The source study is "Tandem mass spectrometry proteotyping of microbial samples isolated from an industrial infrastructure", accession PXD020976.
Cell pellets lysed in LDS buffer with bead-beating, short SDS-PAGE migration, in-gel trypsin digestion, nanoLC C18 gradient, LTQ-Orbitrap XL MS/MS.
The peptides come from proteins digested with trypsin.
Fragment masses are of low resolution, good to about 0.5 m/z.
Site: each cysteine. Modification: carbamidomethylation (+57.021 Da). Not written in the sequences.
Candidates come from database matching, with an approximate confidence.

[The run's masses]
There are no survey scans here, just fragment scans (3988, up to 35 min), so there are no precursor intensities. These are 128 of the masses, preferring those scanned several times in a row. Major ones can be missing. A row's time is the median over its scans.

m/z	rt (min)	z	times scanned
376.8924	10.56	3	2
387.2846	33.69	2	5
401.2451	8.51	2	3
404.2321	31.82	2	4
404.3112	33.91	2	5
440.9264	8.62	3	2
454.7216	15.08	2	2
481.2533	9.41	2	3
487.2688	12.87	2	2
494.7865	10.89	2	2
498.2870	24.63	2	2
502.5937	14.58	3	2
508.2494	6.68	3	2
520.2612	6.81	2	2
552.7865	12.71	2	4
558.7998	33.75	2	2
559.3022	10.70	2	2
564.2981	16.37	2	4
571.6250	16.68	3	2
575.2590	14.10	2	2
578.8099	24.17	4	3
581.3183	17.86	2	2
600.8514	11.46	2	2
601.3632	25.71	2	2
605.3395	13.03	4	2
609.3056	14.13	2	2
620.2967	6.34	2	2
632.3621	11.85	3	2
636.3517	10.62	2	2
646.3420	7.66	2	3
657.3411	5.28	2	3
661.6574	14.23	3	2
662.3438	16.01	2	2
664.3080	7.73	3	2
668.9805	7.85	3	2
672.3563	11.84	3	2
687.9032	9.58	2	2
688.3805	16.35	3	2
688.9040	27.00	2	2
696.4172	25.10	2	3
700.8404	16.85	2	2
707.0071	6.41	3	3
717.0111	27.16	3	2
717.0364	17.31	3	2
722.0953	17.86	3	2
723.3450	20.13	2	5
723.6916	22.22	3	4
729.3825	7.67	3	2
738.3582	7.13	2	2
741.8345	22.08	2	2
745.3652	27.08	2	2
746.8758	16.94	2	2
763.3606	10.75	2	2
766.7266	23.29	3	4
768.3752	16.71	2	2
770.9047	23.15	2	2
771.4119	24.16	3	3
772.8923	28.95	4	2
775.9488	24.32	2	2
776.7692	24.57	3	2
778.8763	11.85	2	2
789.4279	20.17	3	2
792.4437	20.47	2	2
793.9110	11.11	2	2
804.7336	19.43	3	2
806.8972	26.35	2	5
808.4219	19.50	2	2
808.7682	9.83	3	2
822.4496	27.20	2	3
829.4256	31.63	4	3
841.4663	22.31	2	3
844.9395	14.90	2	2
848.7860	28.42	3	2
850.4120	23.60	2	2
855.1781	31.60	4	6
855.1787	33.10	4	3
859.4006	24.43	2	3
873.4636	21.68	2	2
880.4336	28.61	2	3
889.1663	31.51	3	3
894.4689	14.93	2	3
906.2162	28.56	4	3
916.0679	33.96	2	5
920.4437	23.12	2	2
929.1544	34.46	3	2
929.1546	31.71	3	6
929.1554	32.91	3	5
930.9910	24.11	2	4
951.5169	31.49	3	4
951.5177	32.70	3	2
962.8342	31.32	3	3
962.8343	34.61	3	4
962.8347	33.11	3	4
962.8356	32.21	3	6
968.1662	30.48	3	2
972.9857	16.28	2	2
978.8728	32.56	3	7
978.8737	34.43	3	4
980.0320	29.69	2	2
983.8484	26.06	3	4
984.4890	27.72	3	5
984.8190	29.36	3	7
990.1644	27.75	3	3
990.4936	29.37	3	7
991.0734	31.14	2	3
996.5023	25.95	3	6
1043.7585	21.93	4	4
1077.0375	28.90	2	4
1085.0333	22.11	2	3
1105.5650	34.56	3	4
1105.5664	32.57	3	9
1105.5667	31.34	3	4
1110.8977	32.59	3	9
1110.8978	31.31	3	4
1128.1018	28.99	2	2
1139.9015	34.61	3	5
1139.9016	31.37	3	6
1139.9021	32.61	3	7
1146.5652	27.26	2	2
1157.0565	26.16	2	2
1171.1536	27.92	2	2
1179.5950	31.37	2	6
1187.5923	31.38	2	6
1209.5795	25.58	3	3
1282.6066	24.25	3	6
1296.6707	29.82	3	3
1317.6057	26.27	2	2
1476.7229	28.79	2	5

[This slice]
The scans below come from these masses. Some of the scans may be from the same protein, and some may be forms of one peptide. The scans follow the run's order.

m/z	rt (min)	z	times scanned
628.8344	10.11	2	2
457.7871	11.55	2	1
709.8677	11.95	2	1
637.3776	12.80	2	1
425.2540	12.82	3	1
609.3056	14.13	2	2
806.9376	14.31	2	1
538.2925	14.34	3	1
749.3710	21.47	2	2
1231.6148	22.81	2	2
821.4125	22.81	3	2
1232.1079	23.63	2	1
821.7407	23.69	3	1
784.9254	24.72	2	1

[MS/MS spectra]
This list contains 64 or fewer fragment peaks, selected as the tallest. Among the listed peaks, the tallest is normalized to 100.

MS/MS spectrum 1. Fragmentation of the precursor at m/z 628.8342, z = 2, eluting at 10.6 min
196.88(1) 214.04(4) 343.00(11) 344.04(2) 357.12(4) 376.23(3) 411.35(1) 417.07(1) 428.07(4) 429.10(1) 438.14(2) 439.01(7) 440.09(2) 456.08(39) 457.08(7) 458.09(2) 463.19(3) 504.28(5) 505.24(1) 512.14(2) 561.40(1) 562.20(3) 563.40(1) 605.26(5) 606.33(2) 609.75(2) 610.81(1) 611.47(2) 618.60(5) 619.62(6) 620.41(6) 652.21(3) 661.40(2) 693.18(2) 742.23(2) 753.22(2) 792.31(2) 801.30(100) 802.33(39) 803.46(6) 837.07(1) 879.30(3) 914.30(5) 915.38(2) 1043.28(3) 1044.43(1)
ID: VNEIPVTSQNR, probability 99%
Ions assigned: 801.30 (y7), 456.08 (b4), 802.33 (y7 isotope), 343.00 (b3), 457.08 (b4 isotope), 439.01 (b4-NH3), 619.62 (p-H2O²⁺), 504.28 (y4), 605.26 (y5), 914.30 (y8), 428.07 (a4), 214.04 (b2), 652.21 (b6), 1043.28 (y9), 753.22 (b7), 915.38 (y8 isotope), 440.09 (b4-NH3 isotope), 606.33 (y5 isotope), 1044.43 (y9 isotope), 505.24 (y4 isotope)

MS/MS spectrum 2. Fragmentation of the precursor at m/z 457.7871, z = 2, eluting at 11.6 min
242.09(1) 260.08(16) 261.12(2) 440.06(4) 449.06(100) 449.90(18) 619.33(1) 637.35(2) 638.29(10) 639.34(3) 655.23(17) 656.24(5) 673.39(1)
ID: QLGLKDLK, probability 55%
Ions assigned: 449.06 (p-H2O²⁺), 655.23 (b6), 260.08 (y2), 638.29 (b6-NH3), 639.34 (b6-NH3 isotope), 637.35 (b6-H2O), 673.39 (y6)

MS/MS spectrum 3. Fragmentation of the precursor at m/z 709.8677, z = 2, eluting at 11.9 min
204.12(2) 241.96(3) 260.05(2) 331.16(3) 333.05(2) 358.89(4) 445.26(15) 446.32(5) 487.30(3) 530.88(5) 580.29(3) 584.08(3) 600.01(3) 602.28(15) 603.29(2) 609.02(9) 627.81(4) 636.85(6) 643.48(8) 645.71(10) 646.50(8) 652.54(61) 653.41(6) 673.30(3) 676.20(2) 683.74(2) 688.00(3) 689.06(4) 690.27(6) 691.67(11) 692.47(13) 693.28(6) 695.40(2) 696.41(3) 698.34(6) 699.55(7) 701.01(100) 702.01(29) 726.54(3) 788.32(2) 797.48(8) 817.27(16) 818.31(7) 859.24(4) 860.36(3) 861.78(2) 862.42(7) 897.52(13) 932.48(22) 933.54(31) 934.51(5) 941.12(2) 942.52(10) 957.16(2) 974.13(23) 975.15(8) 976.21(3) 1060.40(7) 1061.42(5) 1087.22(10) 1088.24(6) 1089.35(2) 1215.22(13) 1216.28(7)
ID: DSGVKDWADLKGK, probability 99%
Ions assigned: 701.01 (p-H2O²⁺), 652.54 (y12²⁺), 974.13 (b9), 932.48 (y8), 817.27 (y7), 445.26 (y4), 602.28 (b6), 1215.22 (b11), 1087.22 (b10), 609.02 (y11²⁺), 975.15 (b9 isotope), 818.31 (y7 isotope), 1216.28 (b11 isotope), 1060.40 (y9), 1088.24 (b10 isotope), 1061.42 (y9 isotope), 446.32 (y4 isotope), 358.89 (b4), 859.24 (b8), 584.08 (b6-H2O), 241.96 (b3-H2O), 580.29 (y10²⁺), 860.36 (b8 isotope), 260.05 (b3), 788.32 (b7), 603.29 (b6 isotope), 204.12 (y2), 957.16 (b9-NH3)

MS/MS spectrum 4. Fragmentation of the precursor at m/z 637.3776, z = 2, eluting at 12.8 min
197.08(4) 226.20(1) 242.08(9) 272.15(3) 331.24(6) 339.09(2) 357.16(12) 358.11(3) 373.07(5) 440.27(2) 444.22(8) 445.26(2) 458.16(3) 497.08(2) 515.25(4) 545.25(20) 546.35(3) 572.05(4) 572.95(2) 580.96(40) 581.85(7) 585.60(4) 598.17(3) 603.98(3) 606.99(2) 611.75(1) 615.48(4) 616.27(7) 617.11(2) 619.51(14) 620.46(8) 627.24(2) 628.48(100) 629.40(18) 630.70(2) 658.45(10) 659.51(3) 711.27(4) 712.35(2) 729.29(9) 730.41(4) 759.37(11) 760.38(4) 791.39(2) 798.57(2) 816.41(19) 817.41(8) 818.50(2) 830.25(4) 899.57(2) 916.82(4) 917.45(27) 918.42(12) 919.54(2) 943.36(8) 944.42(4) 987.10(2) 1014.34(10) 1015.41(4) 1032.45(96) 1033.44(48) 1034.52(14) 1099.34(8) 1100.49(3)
ID: IKDTGTITLGVR, probability 99%
Ions assigned: 628.48 (p-H2O²⁺), 1032.45 (y10), 1033.44 (y10 isotope), 580.96 (y11²⁺), 917.45 (y9), 545.25 (y5), 816.41 (y8), 918.42 (y9 isotope), 357.16 (b3), 759.37 (y7), 658.45 (y6), 242.08 (b2), 729.29 (b7), 444.22 (y4), 943.36 (b9), 817.41 (y8 isotope), 616.27 (b6), 331.24 (y3), 830.25 (b8), 515.25 (b5), 730.41 (b7 isotope), 711.27 (b7-H2O), 944.42 (b9 isotope), 760.38 (y7 isotope), 358.11 (b3 isotope), 546.35 (y5 isotope), 458.16 (b4), 659.51 (y6 isotope), 598.17 (b6-H2O), 339.09 (b3-H2O), 445.26 (y4 isotope), 617.11 (b6 isotope)

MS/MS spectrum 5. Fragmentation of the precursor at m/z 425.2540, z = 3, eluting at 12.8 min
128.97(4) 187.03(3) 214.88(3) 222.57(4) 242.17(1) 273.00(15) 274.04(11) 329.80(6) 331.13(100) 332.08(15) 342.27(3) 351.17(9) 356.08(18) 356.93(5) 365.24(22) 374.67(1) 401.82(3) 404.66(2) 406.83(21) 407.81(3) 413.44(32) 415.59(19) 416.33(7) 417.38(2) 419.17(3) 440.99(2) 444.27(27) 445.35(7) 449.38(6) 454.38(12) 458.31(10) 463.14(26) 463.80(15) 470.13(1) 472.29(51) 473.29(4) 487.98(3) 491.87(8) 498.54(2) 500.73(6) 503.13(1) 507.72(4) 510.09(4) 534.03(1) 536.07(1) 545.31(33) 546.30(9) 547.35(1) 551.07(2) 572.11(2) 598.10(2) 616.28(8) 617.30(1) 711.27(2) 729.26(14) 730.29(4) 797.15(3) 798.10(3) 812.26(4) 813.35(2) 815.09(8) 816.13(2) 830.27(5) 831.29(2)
Same neutral mass as scan 4, at another charge and at about the same time. Recurring here: scan 4's b2, b4, b6, b7, y3, y4 and y5.
ID: IKDTGTITLGVR, probability 99%
Ions assigned: 331.13 (y3), 472.29 (b9²⁺), 545.31 (y5), 444.27 (y4), 463.14 (b9-H2O²⁺), 365.24 (b7²⁺), 406.83 (b8-H2O²⁺), 415.59 (b8²⁺), 356.08 (b7-H2O²⁺), 729.26 (b7), 458.31 (b4), 546.30 (y5 isotope), 616.28 (b6), 445.35 (y4 isotope), 329.80 (y6²⁺), 500.73 (b10²⁺), 730.29 (b7 isotope), 222.57 (y4²⁺), 242.17 (b2), 617.30 (b6 isotope)

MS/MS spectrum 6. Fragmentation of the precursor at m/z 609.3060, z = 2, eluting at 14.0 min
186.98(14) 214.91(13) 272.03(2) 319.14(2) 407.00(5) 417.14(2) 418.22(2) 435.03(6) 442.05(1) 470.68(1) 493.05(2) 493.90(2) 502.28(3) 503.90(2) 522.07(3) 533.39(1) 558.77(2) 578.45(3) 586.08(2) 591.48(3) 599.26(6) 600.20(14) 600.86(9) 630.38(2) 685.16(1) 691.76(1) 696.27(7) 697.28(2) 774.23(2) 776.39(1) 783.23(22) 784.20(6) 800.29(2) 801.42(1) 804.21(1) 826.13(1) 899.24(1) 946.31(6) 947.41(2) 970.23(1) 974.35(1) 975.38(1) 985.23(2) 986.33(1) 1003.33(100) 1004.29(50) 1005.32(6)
ID: TIGYSYDVATK, probability 99%
Ions assigned: 1003.33 (y9), 1004.29 (y9 isotope), 783.23 (y7), 186.98 (a2), 600.20 (p-H2O²⁺), 214.91 (b2), 696.27 (y6), 784.20 (y7 isotope), 435.03 (b4), 946.31 (y8), 407.00 (a4), 522.07 (b5), 502.28 (y9²⁺), 319.14 (y3), 985.23 (y9-H2O), 272.03 (b3), 558.77 (y10²⁺), 947.41 (y8 isotope), 697.28 (y6 isotope), 899.24 (b8), 685.16 (b6)

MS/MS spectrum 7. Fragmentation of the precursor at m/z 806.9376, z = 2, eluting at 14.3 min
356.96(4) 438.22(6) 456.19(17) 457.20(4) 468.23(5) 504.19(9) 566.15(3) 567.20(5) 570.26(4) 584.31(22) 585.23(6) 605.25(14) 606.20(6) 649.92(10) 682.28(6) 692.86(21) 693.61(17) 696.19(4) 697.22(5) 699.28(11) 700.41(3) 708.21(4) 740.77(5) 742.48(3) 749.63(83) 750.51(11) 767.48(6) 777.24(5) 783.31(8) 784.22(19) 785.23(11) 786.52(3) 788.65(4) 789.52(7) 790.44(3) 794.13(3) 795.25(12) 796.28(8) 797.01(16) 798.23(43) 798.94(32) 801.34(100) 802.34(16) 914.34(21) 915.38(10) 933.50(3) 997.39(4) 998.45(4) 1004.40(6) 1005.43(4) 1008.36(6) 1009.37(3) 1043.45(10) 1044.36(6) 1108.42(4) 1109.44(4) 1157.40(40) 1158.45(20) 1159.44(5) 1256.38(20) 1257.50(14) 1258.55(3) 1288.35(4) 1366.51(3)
Compared with scan 1, this peptide measures about 356.21 Da heavier. Shared peaks include that scan's y4, y5, y7, y8 and y9. Shifted by that mass: scan 1's b2 to 570.26 (b5 here), b3 to 699.28 (b6 here), b6 to 1008.36 (b9 here), b7 to 1109.44 (b10 here).
ID: DLKVNEIPVTSQNR, probability 99%
Ions assigned: 801.34 (y7), 749.63 (y13²⁺), 798.23 (p-H2O²⁺), 1157.40 (y10), 914.34 (y8), 692.86 (y12²⁺), 1158.45 (y10 isotope), 784.22 (y7-NH3), 456.19 (b4), 802.34 (y7 isotope), 605.25 (y5), 795.25 (b7-NH3), 785.23 (y7-NH3 isotope), 699.28 (b6), 915.38 (y8 isotope), 1043.45 (y9), 504.19 (y4), 783.31 (y7-H2O), 1008.36 (b9), 438.22 (b4-H2O), 606.20 (y5 isotope), 1044.36 (y9 isotope), 682.28 (b6-NH3), 457.20 (b4 isotope), 1109.44 (b10), 570.26 (b5), 1009.37 (b9 isotope), 700.41 (b6 isotope)

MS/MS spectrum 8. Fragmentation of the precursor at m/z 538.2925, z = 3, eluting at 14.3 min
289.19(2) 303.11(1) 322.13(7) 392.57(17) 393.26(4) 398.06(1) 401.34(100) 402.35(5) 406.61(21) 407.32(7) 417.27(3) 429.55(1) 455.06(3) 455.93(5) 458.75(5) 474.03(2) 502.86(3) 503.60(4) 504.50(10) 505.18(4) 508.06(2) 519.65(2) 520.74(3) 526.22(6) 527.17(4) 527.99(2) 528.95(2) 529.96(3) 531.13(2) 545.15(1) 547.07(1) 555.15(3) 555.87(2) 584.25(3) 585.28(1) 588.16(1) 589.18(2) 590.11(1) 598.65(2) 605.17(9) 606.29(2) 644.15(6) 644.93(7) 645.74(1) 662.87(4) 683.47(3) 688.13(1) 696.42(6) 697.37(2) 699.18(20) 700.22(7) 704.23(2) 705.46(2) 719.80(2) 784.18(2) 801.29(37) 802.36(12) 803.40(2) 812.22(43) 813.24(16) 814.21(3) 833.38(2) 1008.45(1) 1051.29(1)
The same neutral mass as scan 7, at another charge and at about the same time. The peaks in common include scan 7's b6, y5 and y7.
ID: DLKVNEIPVTSQNR, probability 99%
Ions assigned: 401.34 (y7²⁺), 812.22 (b7), 801.29 (y7), 406.61 (b7²⁺), 699.18 (b6), 392.57 (y7-NH3²⁺ or y7-H2O²⁺), 813.24 (b7 isotope), 802.36 (y7 isotope), 504.50 (b9²⁺), 605.17 (y5), 700.22 (b6 isotope), 662.87 (b12²⁺), 455.06 (b8²⁺), 555.15 (b10²⁺), 417.27 (y3), 289.19 (y2), 704.23 (y6), 606.29 (y5 isotope)

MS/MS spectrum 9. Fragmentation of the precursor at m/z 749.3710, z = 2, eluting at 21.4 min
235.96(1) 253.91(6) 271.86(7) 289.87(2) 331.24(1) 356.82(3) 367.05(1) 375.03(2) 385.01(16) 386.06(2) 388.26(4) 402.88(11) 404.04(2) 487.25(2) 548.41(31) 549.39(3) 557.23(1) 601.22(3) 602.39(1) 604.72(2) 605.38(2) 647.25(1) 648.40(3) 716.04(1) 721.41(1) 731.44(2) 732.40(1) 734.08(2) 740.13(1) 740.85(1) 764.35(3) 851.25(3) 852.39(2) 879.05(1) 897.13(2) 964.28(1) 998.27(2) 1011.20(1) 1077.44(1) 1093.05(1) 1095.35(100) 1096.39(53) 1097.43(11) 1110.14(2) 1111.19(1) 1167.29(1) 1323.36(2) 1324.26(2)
ID: DSSIPFSYNVGGVR, probability 99%
Ions assigned: 1095.35 (y10), 1096.39 (y10 isotope), 548.41 (y10²⁺), 385.01 (b4-H2O), 402.88 (b4), 271.86 (b3-H2O), 388.26 (y4), 601.22 (y6), 851.25 (y8), 648.40 (y12²⁺), 764.35 (y7), 604.72 (y11²⁺), 386.06 (b4-H2O isotope), 998.27 (y9), 404.04 (b4 isotope), 852.39 (y8 isotope), 602.39 (y6 isotope)

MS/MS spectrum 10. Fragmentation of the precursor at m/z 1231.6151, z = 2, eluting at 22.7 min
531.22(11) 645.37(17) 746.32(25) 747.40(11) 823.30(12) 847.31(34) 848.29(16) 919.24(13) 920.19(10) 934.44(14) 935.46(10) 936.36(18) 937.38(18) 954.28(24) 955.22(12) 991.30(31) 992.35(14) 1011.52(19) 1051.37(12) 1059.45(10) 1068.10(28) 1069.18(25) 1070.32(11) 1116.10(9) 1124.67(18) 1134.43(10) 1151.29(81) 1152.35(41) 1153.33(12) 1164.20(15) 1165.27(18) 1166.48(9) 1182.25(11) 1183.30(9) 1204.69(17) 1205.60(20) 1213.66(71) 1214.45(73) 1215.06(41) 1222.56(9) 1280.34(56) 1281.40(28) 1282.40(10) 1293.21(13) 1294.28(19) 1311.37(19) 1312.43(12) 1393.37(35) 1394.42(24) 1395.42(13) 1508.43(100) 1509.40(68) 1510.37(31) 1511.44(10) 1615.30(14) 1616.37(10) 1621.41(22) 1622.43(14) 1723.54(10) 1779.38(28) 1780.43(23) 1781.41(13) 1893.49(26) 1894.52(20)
ID: ITLLQNGTIDLECGSTTNNLER, probability 99%
Ions assigned: 1508.43 (y13), 1151.29 (y10), 1509.40 (y13 isotope), 1280.34 (y11), 1152.35 (y10 isotope), 1393.37 (y12), 847.31 (y7), 991.30 (y9), 1779.38 (y16), 1068.10 (y19²⁺), 1281.40 (y11 isotope), 1893.49 (y17), 746.32 (y6), 954.28 (b9), 1394.42 (y12 isotope), 1780.43 (y16 isotope), 1621.41 (y14), 1894.52 (y17 isotope), 1311.37 (b12), 1011.52 (y18²⁺), 937.38 (b9-NH3), 936.36 (b9-H2O), 1165.27 (b11-NH3), 848.29 (y7 isotope), 1622.43 (y14 isotope), 934.44 (y8), 992.35 (y9 isotope), 1051.37 (b10-H2O), 955.22 (b9 isotope), 823.30 (b8-H2O), 1312.43 (b12 isotope), 531.22 (y4), 747.40 (y6 isotope), 1182.25 (b11), 935.46 (y8 isotope), 1183.30 (b11 isotope), 1222.56 (p-H2O²⁺)

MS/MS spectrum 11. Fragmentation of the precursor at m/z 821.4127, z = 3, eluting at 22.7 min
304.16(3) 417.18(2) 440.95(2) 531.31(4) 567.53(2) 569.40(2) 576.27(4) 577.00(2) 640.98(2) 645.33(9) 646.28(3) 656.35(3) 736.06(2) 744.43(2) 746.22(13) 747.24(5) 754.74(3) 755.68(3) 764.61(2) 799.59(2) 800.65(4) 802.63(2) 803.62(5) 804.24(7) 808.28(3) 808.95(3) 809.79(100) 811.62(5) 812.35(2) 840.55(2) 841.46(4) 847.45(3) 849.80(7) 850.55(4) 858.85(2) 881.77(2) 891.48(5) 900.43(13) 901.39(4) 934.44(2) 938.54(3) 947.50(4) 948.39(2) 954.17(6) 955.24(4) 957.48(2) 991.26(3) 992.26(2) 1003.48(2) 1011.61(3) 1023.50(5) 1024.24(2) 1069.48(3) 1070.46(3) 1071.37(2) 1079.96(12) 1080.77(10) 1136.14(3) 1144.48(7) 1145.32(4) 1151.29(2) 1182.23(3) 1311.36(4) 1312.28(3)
Same neutral mass as scan 10, in a different charge state and at about the same time. The peaks in common include that scan's y4, y6, y7, y8, y9 and y18²⁺.
ID: ITLLQNGTIDLECGSTTNNLER, probability 99%
Ions assigned: 746.22 (y6), 900.43 (b17-H2O²⁺), 1079.96 (b20²⁺), 645.33 (y5), 1144.48 (b21²⁺), 747.24 (y6 isotope), 1023.50 (b19²⁺), 531.31 (y4), 841.46 (b8), 947.50 (y17²⁺), 847.45 (y7), 808.28 (b15²⁺), 304.16 (y2), 754.74 (y13²⁺), 656.35 (b12²⁺), 991.26 (y9), 1069.48 (b10), 1011.61 (y18²⁺), 646.28 (y5 isotope), 417.18 (y3), 569.40 (b5), 934.44 (y8), 992.26 (y9 isotope)

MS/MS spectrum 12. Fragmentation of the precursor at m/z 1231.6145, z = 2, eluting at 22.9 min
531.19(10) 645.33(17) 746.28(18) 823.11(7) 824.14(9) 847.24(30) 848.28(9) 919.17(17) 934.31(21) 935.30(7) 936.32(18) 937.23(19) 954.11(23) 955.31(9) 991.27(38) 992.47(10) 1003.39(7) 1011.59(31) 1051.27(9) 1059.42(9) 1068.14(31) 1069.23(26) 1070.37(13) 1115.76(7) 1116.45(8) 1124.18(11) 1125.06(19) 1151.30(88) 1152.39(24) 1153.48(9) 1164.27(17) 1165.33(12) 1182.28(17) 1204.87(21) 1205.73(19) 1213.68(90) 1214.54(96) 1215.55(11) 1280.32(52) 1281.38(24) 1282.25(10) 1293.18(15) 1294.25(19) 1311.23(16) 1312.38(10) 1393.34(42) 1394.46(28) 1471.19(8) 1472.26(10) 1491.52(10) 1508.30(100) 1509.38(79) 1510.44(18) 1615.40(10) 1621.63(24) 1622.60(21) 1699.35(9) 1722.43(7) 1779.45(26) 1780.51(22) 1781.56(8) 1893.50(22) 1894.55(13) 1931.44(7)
The same precursor as scan 10 and at about the same time. The peaks in common include that scan's y11, y12, y13, y14, y16, y17, y18²⁺ and y19²⁺.
ID: ITLLQNGTIDLECGSTTNNLER, probability 99%
Ions assigned: 1508.30 (y13), 1151.30 (y10), 1509.38 (y13 isotope), 1280.32 (y11), 1393.34 (y12), 991.27 (y9), 1068.14 (y19²⁺), 1011.59 (y18²⁺), 847.24 (y7), 1394.46 (y12 isotope), 1779.45 (y16), 1152.39 (y10 isotope), 1621.63 (y14), 1281.38 (y11 isotope), 954.11 (b9), 1893.50 (y17), 1780.51 (y16 isotope), 934.31 (y8), 1622.60 (y14 isotope), 937.23 (b9-NH3), 746.28 (y6), 936.32 (b9-H2O), 645.33 (y5), 1182.28 (b11), 1164.27 (b11-H2O), 1311.23 (b12), 1894.55 (y17 isotope), 1165.33 (b11-H2O isotope), 992.47 (y9 isotope), 531.19 (y4), 1615.40 (b15), 1312.38 (b12 isotope), 1051.27 (b10-H2O), 848.28 (y7 isotope), 824.14 (b8-NH3), 935.30 (y8 isotope), 1931.44 (b18), 1722.43 (y15), 823.11 (b8-H2O)

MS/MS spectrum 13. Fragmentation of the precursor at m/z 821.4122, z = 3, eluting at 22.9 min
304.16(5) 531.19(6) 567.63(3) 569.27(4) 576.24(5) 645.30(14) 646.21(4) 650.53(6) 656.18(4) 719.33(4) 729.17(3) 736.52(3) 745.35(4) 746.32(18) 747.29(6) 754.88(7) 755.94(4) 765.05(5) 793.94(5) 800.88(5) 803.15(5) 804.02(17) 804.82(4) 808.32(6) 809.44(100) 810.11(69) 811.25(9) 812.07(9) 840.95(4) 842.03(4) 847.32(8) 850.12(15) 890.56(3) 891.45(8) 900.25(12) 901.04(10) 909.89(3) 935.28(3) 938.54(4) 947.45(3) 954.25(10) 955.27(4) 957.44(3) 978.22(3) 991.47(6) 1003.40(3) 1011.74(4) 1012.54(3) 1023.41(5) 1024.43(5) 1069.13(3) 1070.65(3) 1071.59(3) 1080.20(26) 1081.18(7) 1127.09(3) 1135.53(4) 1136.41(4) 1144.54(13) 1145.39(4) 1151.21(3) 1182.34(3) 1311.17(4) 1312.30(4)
The same neutral mass as scan 12, in a different charge state and at about the same time. Shared peaks include scan 12's y4, y5, y6, y7 and y9.
ID: ITLLQNGTIDLECGSTTNNLER, probability 99%
Ions assigned: 1080.20 (b20²⁺), 746.32 (y6), 850.12 (b16-H2O²⁺), 645.30 (y5), 1144.54 (b21²⁺), 900.25 (b17-H2O²⁺), 847.32 (y7), 754.88 (y13²⁺), 991.47 (y9), 808.32 (b15²⁺), 531.19 (y4), 747.29 (y6 isotope), 1023.41 (b19²⁺), 304.16 (y2), 576.24 (y10²⁺), 1135.53 (b21-H2O²⁺), 569.27 (b5), 646.21 (y5 isotope), 890.56 (y16²⁺), 947.45 (y17²⁺)

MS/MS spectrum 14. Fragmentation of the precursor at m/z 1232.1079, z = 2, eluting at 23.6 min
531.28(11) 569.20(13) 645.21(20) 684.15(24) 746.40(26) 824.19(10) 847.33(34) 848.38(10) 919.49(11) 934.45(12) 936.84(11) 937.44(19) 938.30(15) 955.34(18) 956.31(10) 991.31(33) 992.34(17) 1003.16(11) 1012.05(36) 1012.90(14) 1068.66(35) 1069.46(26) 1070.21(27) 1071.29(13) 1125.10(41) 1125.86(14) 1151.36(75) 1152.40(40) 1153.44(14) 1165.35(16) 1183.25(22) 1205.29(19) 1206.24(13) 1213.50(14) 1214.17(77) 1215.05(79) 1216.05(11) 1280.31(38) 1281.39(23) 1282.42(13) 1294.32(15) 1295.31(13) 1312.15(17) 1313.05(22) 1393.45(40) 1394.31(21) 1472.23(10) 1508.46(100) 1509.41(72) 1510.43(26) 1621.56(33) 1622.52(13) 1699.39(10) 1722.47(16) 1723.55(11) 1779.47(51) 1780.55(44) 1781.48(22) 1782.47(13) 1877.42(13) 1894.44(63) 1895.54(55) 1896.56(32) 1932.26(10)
Compared with scan 11, the neutral mass is about 0.98 Da heavier. Recurring here: scan 11's b5, y4, y5, y7, y8, y9 and y18²⁺.
ID: ITLLQN(+0.98)GTIDLECGSTTNNLER, probability 95%
Ions assigned: 1508.46 (y13), 1151.36 (y10), 1509.41 (y13 isotope), 1894.44 (y17), 1895.54 (y17 isotope), 1779.47 (y16), 1780.55 (y16 isotope), 1125.10 (y20²⁺), 1152.40 (y10 isotope), 1393.45 (y12), 1280.31 (y11), 1012.05 (y18²⁺), 1068.66 (y19²⁺), 847.33 (y7), 1621.56 (y14), 991.31 (y9), 1070.21 (b10), 684.15 (b6), 1281.39 (y11 isotope), 1183.25 (b11), 1394.31 (y12 isotope), 645.21 (y5), 937.44 (b9-H2O), 955.34 (b9), 992.34 (y9 isotope), 1165.35 (b11-H2O), 1722.47 (y15), 569.20 (b5), 1622.52 (y14 isotope), 1071.29 (b10 isotope), 934.45 (y8), 1723.55 (y15 isotope), 531.28 (y4), 848.38 (y7 isotope), 824.19 (b8-H2O), 956.31 (b9 isotope)

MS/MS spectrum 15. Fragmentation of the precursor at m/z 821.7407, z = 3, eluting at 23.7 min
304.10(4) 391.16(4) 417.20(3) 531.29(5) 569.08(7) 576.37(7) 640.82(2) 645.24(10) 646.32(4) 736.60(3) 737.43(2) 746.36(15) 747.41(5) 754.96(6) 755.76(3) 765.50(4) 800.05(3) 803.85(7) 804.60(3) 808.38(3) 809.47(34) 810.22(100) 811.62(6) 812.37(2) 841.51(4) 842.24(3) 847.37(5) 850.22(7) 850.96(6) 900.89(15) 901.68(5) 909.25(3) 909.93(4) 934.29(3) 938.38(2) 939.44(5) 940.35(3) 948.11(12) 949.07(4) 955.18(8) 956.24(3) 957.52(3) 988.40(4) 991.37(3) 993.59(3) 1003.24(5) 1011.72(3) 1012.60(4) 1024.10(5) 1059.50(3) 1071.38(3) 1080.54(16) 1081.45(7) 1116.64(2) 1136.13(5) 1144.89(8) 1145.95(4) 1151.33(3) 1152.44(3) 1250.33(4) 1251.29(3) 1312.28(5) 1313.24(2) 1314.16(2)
Same neutral mass as scan 14, in a different charge state and at about the same time. Shared peaks include scan 14's b9, y4, y5, y7, y8, y9 and y10.
ID: ITLLQN(+0.98)GTIDLECGSTTNNLER, probability 85%
Ions assigned: 1080.54 (b20²⁺), 746.36 (y6), 900.89 (b17-H2O²⁺), 948.11 (y17²⁺), 645.24 (y5), 955.18 (b9), 754.96 (y13²⁺), 847.37 (y7), 531.29 (y4), 747.41 (y6 isotope), 646.32 (y5 isotope), 304.10 (y2), 956.24 (b9 isotope), 991.37 (y9), 417.20 (y3), 842.24 (b8), 1151.33 (y10), 934.29 (y8), 640.82 (y11²⁺)

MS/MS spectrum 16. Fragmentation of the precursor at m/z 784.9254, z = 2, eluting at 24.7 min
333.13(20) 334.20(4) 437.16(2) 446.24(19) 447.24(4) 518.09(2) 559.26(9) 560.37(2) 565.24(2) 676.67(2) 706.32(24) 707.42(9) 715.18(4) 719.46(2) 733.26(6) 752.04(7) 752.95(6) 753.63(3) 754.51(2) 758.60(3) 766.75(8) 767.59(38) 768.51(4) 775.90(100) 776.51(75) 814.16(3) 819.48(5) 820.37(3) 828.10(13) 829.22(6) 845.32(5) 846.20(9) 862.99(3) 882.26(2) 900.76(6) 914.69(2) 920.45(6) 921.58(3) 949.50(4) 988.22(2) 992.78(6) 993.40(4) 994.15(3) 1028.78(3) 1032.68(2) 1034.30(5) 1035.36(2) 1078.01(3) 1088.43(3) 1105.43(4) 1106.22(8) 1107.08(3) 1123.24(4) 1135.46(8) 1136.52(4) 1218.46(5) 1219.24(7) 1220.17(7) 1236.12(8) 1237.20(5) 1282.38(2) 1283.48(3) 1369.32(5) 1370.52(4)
ID: QASFTNTIFIIGTR, probability 99%
Ions assigned: 775.90 (p-H2O²⁺), 706.32 (y6), 333.13 (y3), 446.24 (y4), 707.42 (y6 isotope), 559.26 (y5), 846.20 (b8-NH3), 920.45 (y8), 733.26 (b7-NH3), 819.48 (y7), 845.32 (b8-H2O), 447.24 (y4 isotope), 1105.43 (b10-H2O), 993.40 (b9-NH3), 820.37 (y7 isotope), 921.58 (y8 isotope), 560.37 (y5 isotope), 518.09 (b5-NH3)

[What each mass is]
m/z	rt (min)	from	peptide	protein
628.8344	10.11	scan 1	VNEIPVTSQNR	Glutamate/aspartate ABC transporter substrate-binding protein (A0A7X2HL34)
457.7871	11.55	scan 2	QLGLKDLK (uncertain)	Glutamate/aspartate ABC transporter substrate-binding protein (A0A7X2HL34), if the peptide is right
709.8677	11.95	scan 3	DSGVKDWADLKGK	Glutamate/aspartate ABC transporter substrate-binding protein (A0A7X2HL34)
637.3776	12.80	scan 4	IKDTGTITLGVR	Glutamate/aspartate ABC transporter substrate-binding protein (A0A7X2HL34)
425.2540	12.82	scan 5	IKDTGTITLGVR	Glutamate/aspartate ABC transporter substrate-binding protein (A0A7X2HL34)
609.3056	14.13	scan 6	TIGYSYDVATK	Glutamate/aspartate ABC transporter substrate-binding protein (A0A7X2HL34)
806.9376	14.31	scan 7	DLKVNEIPVTSQNR	Glutamate/aspartate ABC transporter substrate-binding protein (A0A7X2HL34)
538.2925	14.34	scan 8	DLKVNEIPVTSQNR	Glutamate/aspartate ABC transporter substrate-binding protein (A0A7X2HL34)
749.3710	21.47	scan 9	DSSIPFSYNVGGVR	Glutamate/aspartate ABC transporter substrate-binding protein (A0A7X2HL34)
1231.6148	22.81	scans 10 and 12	ITLLQNGTIDLECGSTTNNLER	Glutamate/aspartate ABC transporter substrate-binding protein (A0A7X2HL34)
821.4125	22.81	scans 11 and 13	ITLLQNGTIDLECGSTTNNLER	Glutamate/aspartate ABC transporter substrate-binding protein (A0A7X2HL34)
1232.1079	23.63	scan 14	ITLLQN(+0.98)GTIDLECGSTTNNLER	Glutamate/aspartate ABC transporter substrate-binding protein (A0A7X2HL34)
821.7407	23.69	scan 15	ITLLQN(+0.98)GTIDLECGSTTNNLER	Glutamate/aspartate ABC transporter substrate-binding protein (A0A7X2HL34)
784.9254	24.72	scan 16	QASFTNTIFIIGTR	Glutamate/aspartate ABC transporter substrate-binding protein (A0A7X2HL34)

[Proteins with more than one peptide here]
- Scans 1, 3, 4, 5, 6, 7, 8, 9, 10, 11, 12, 13, 14, 15 and 16: 8 peptides of Glutamate/aspartate ABC transporter substrate-binding protein (GJQ57_07470, A0A7X2HL34, Ralstonia pickettii). These scans cover residues 36-72, 85-120, 123-136 and 142-154 of its 302 residues. Scan 2 may belong here too.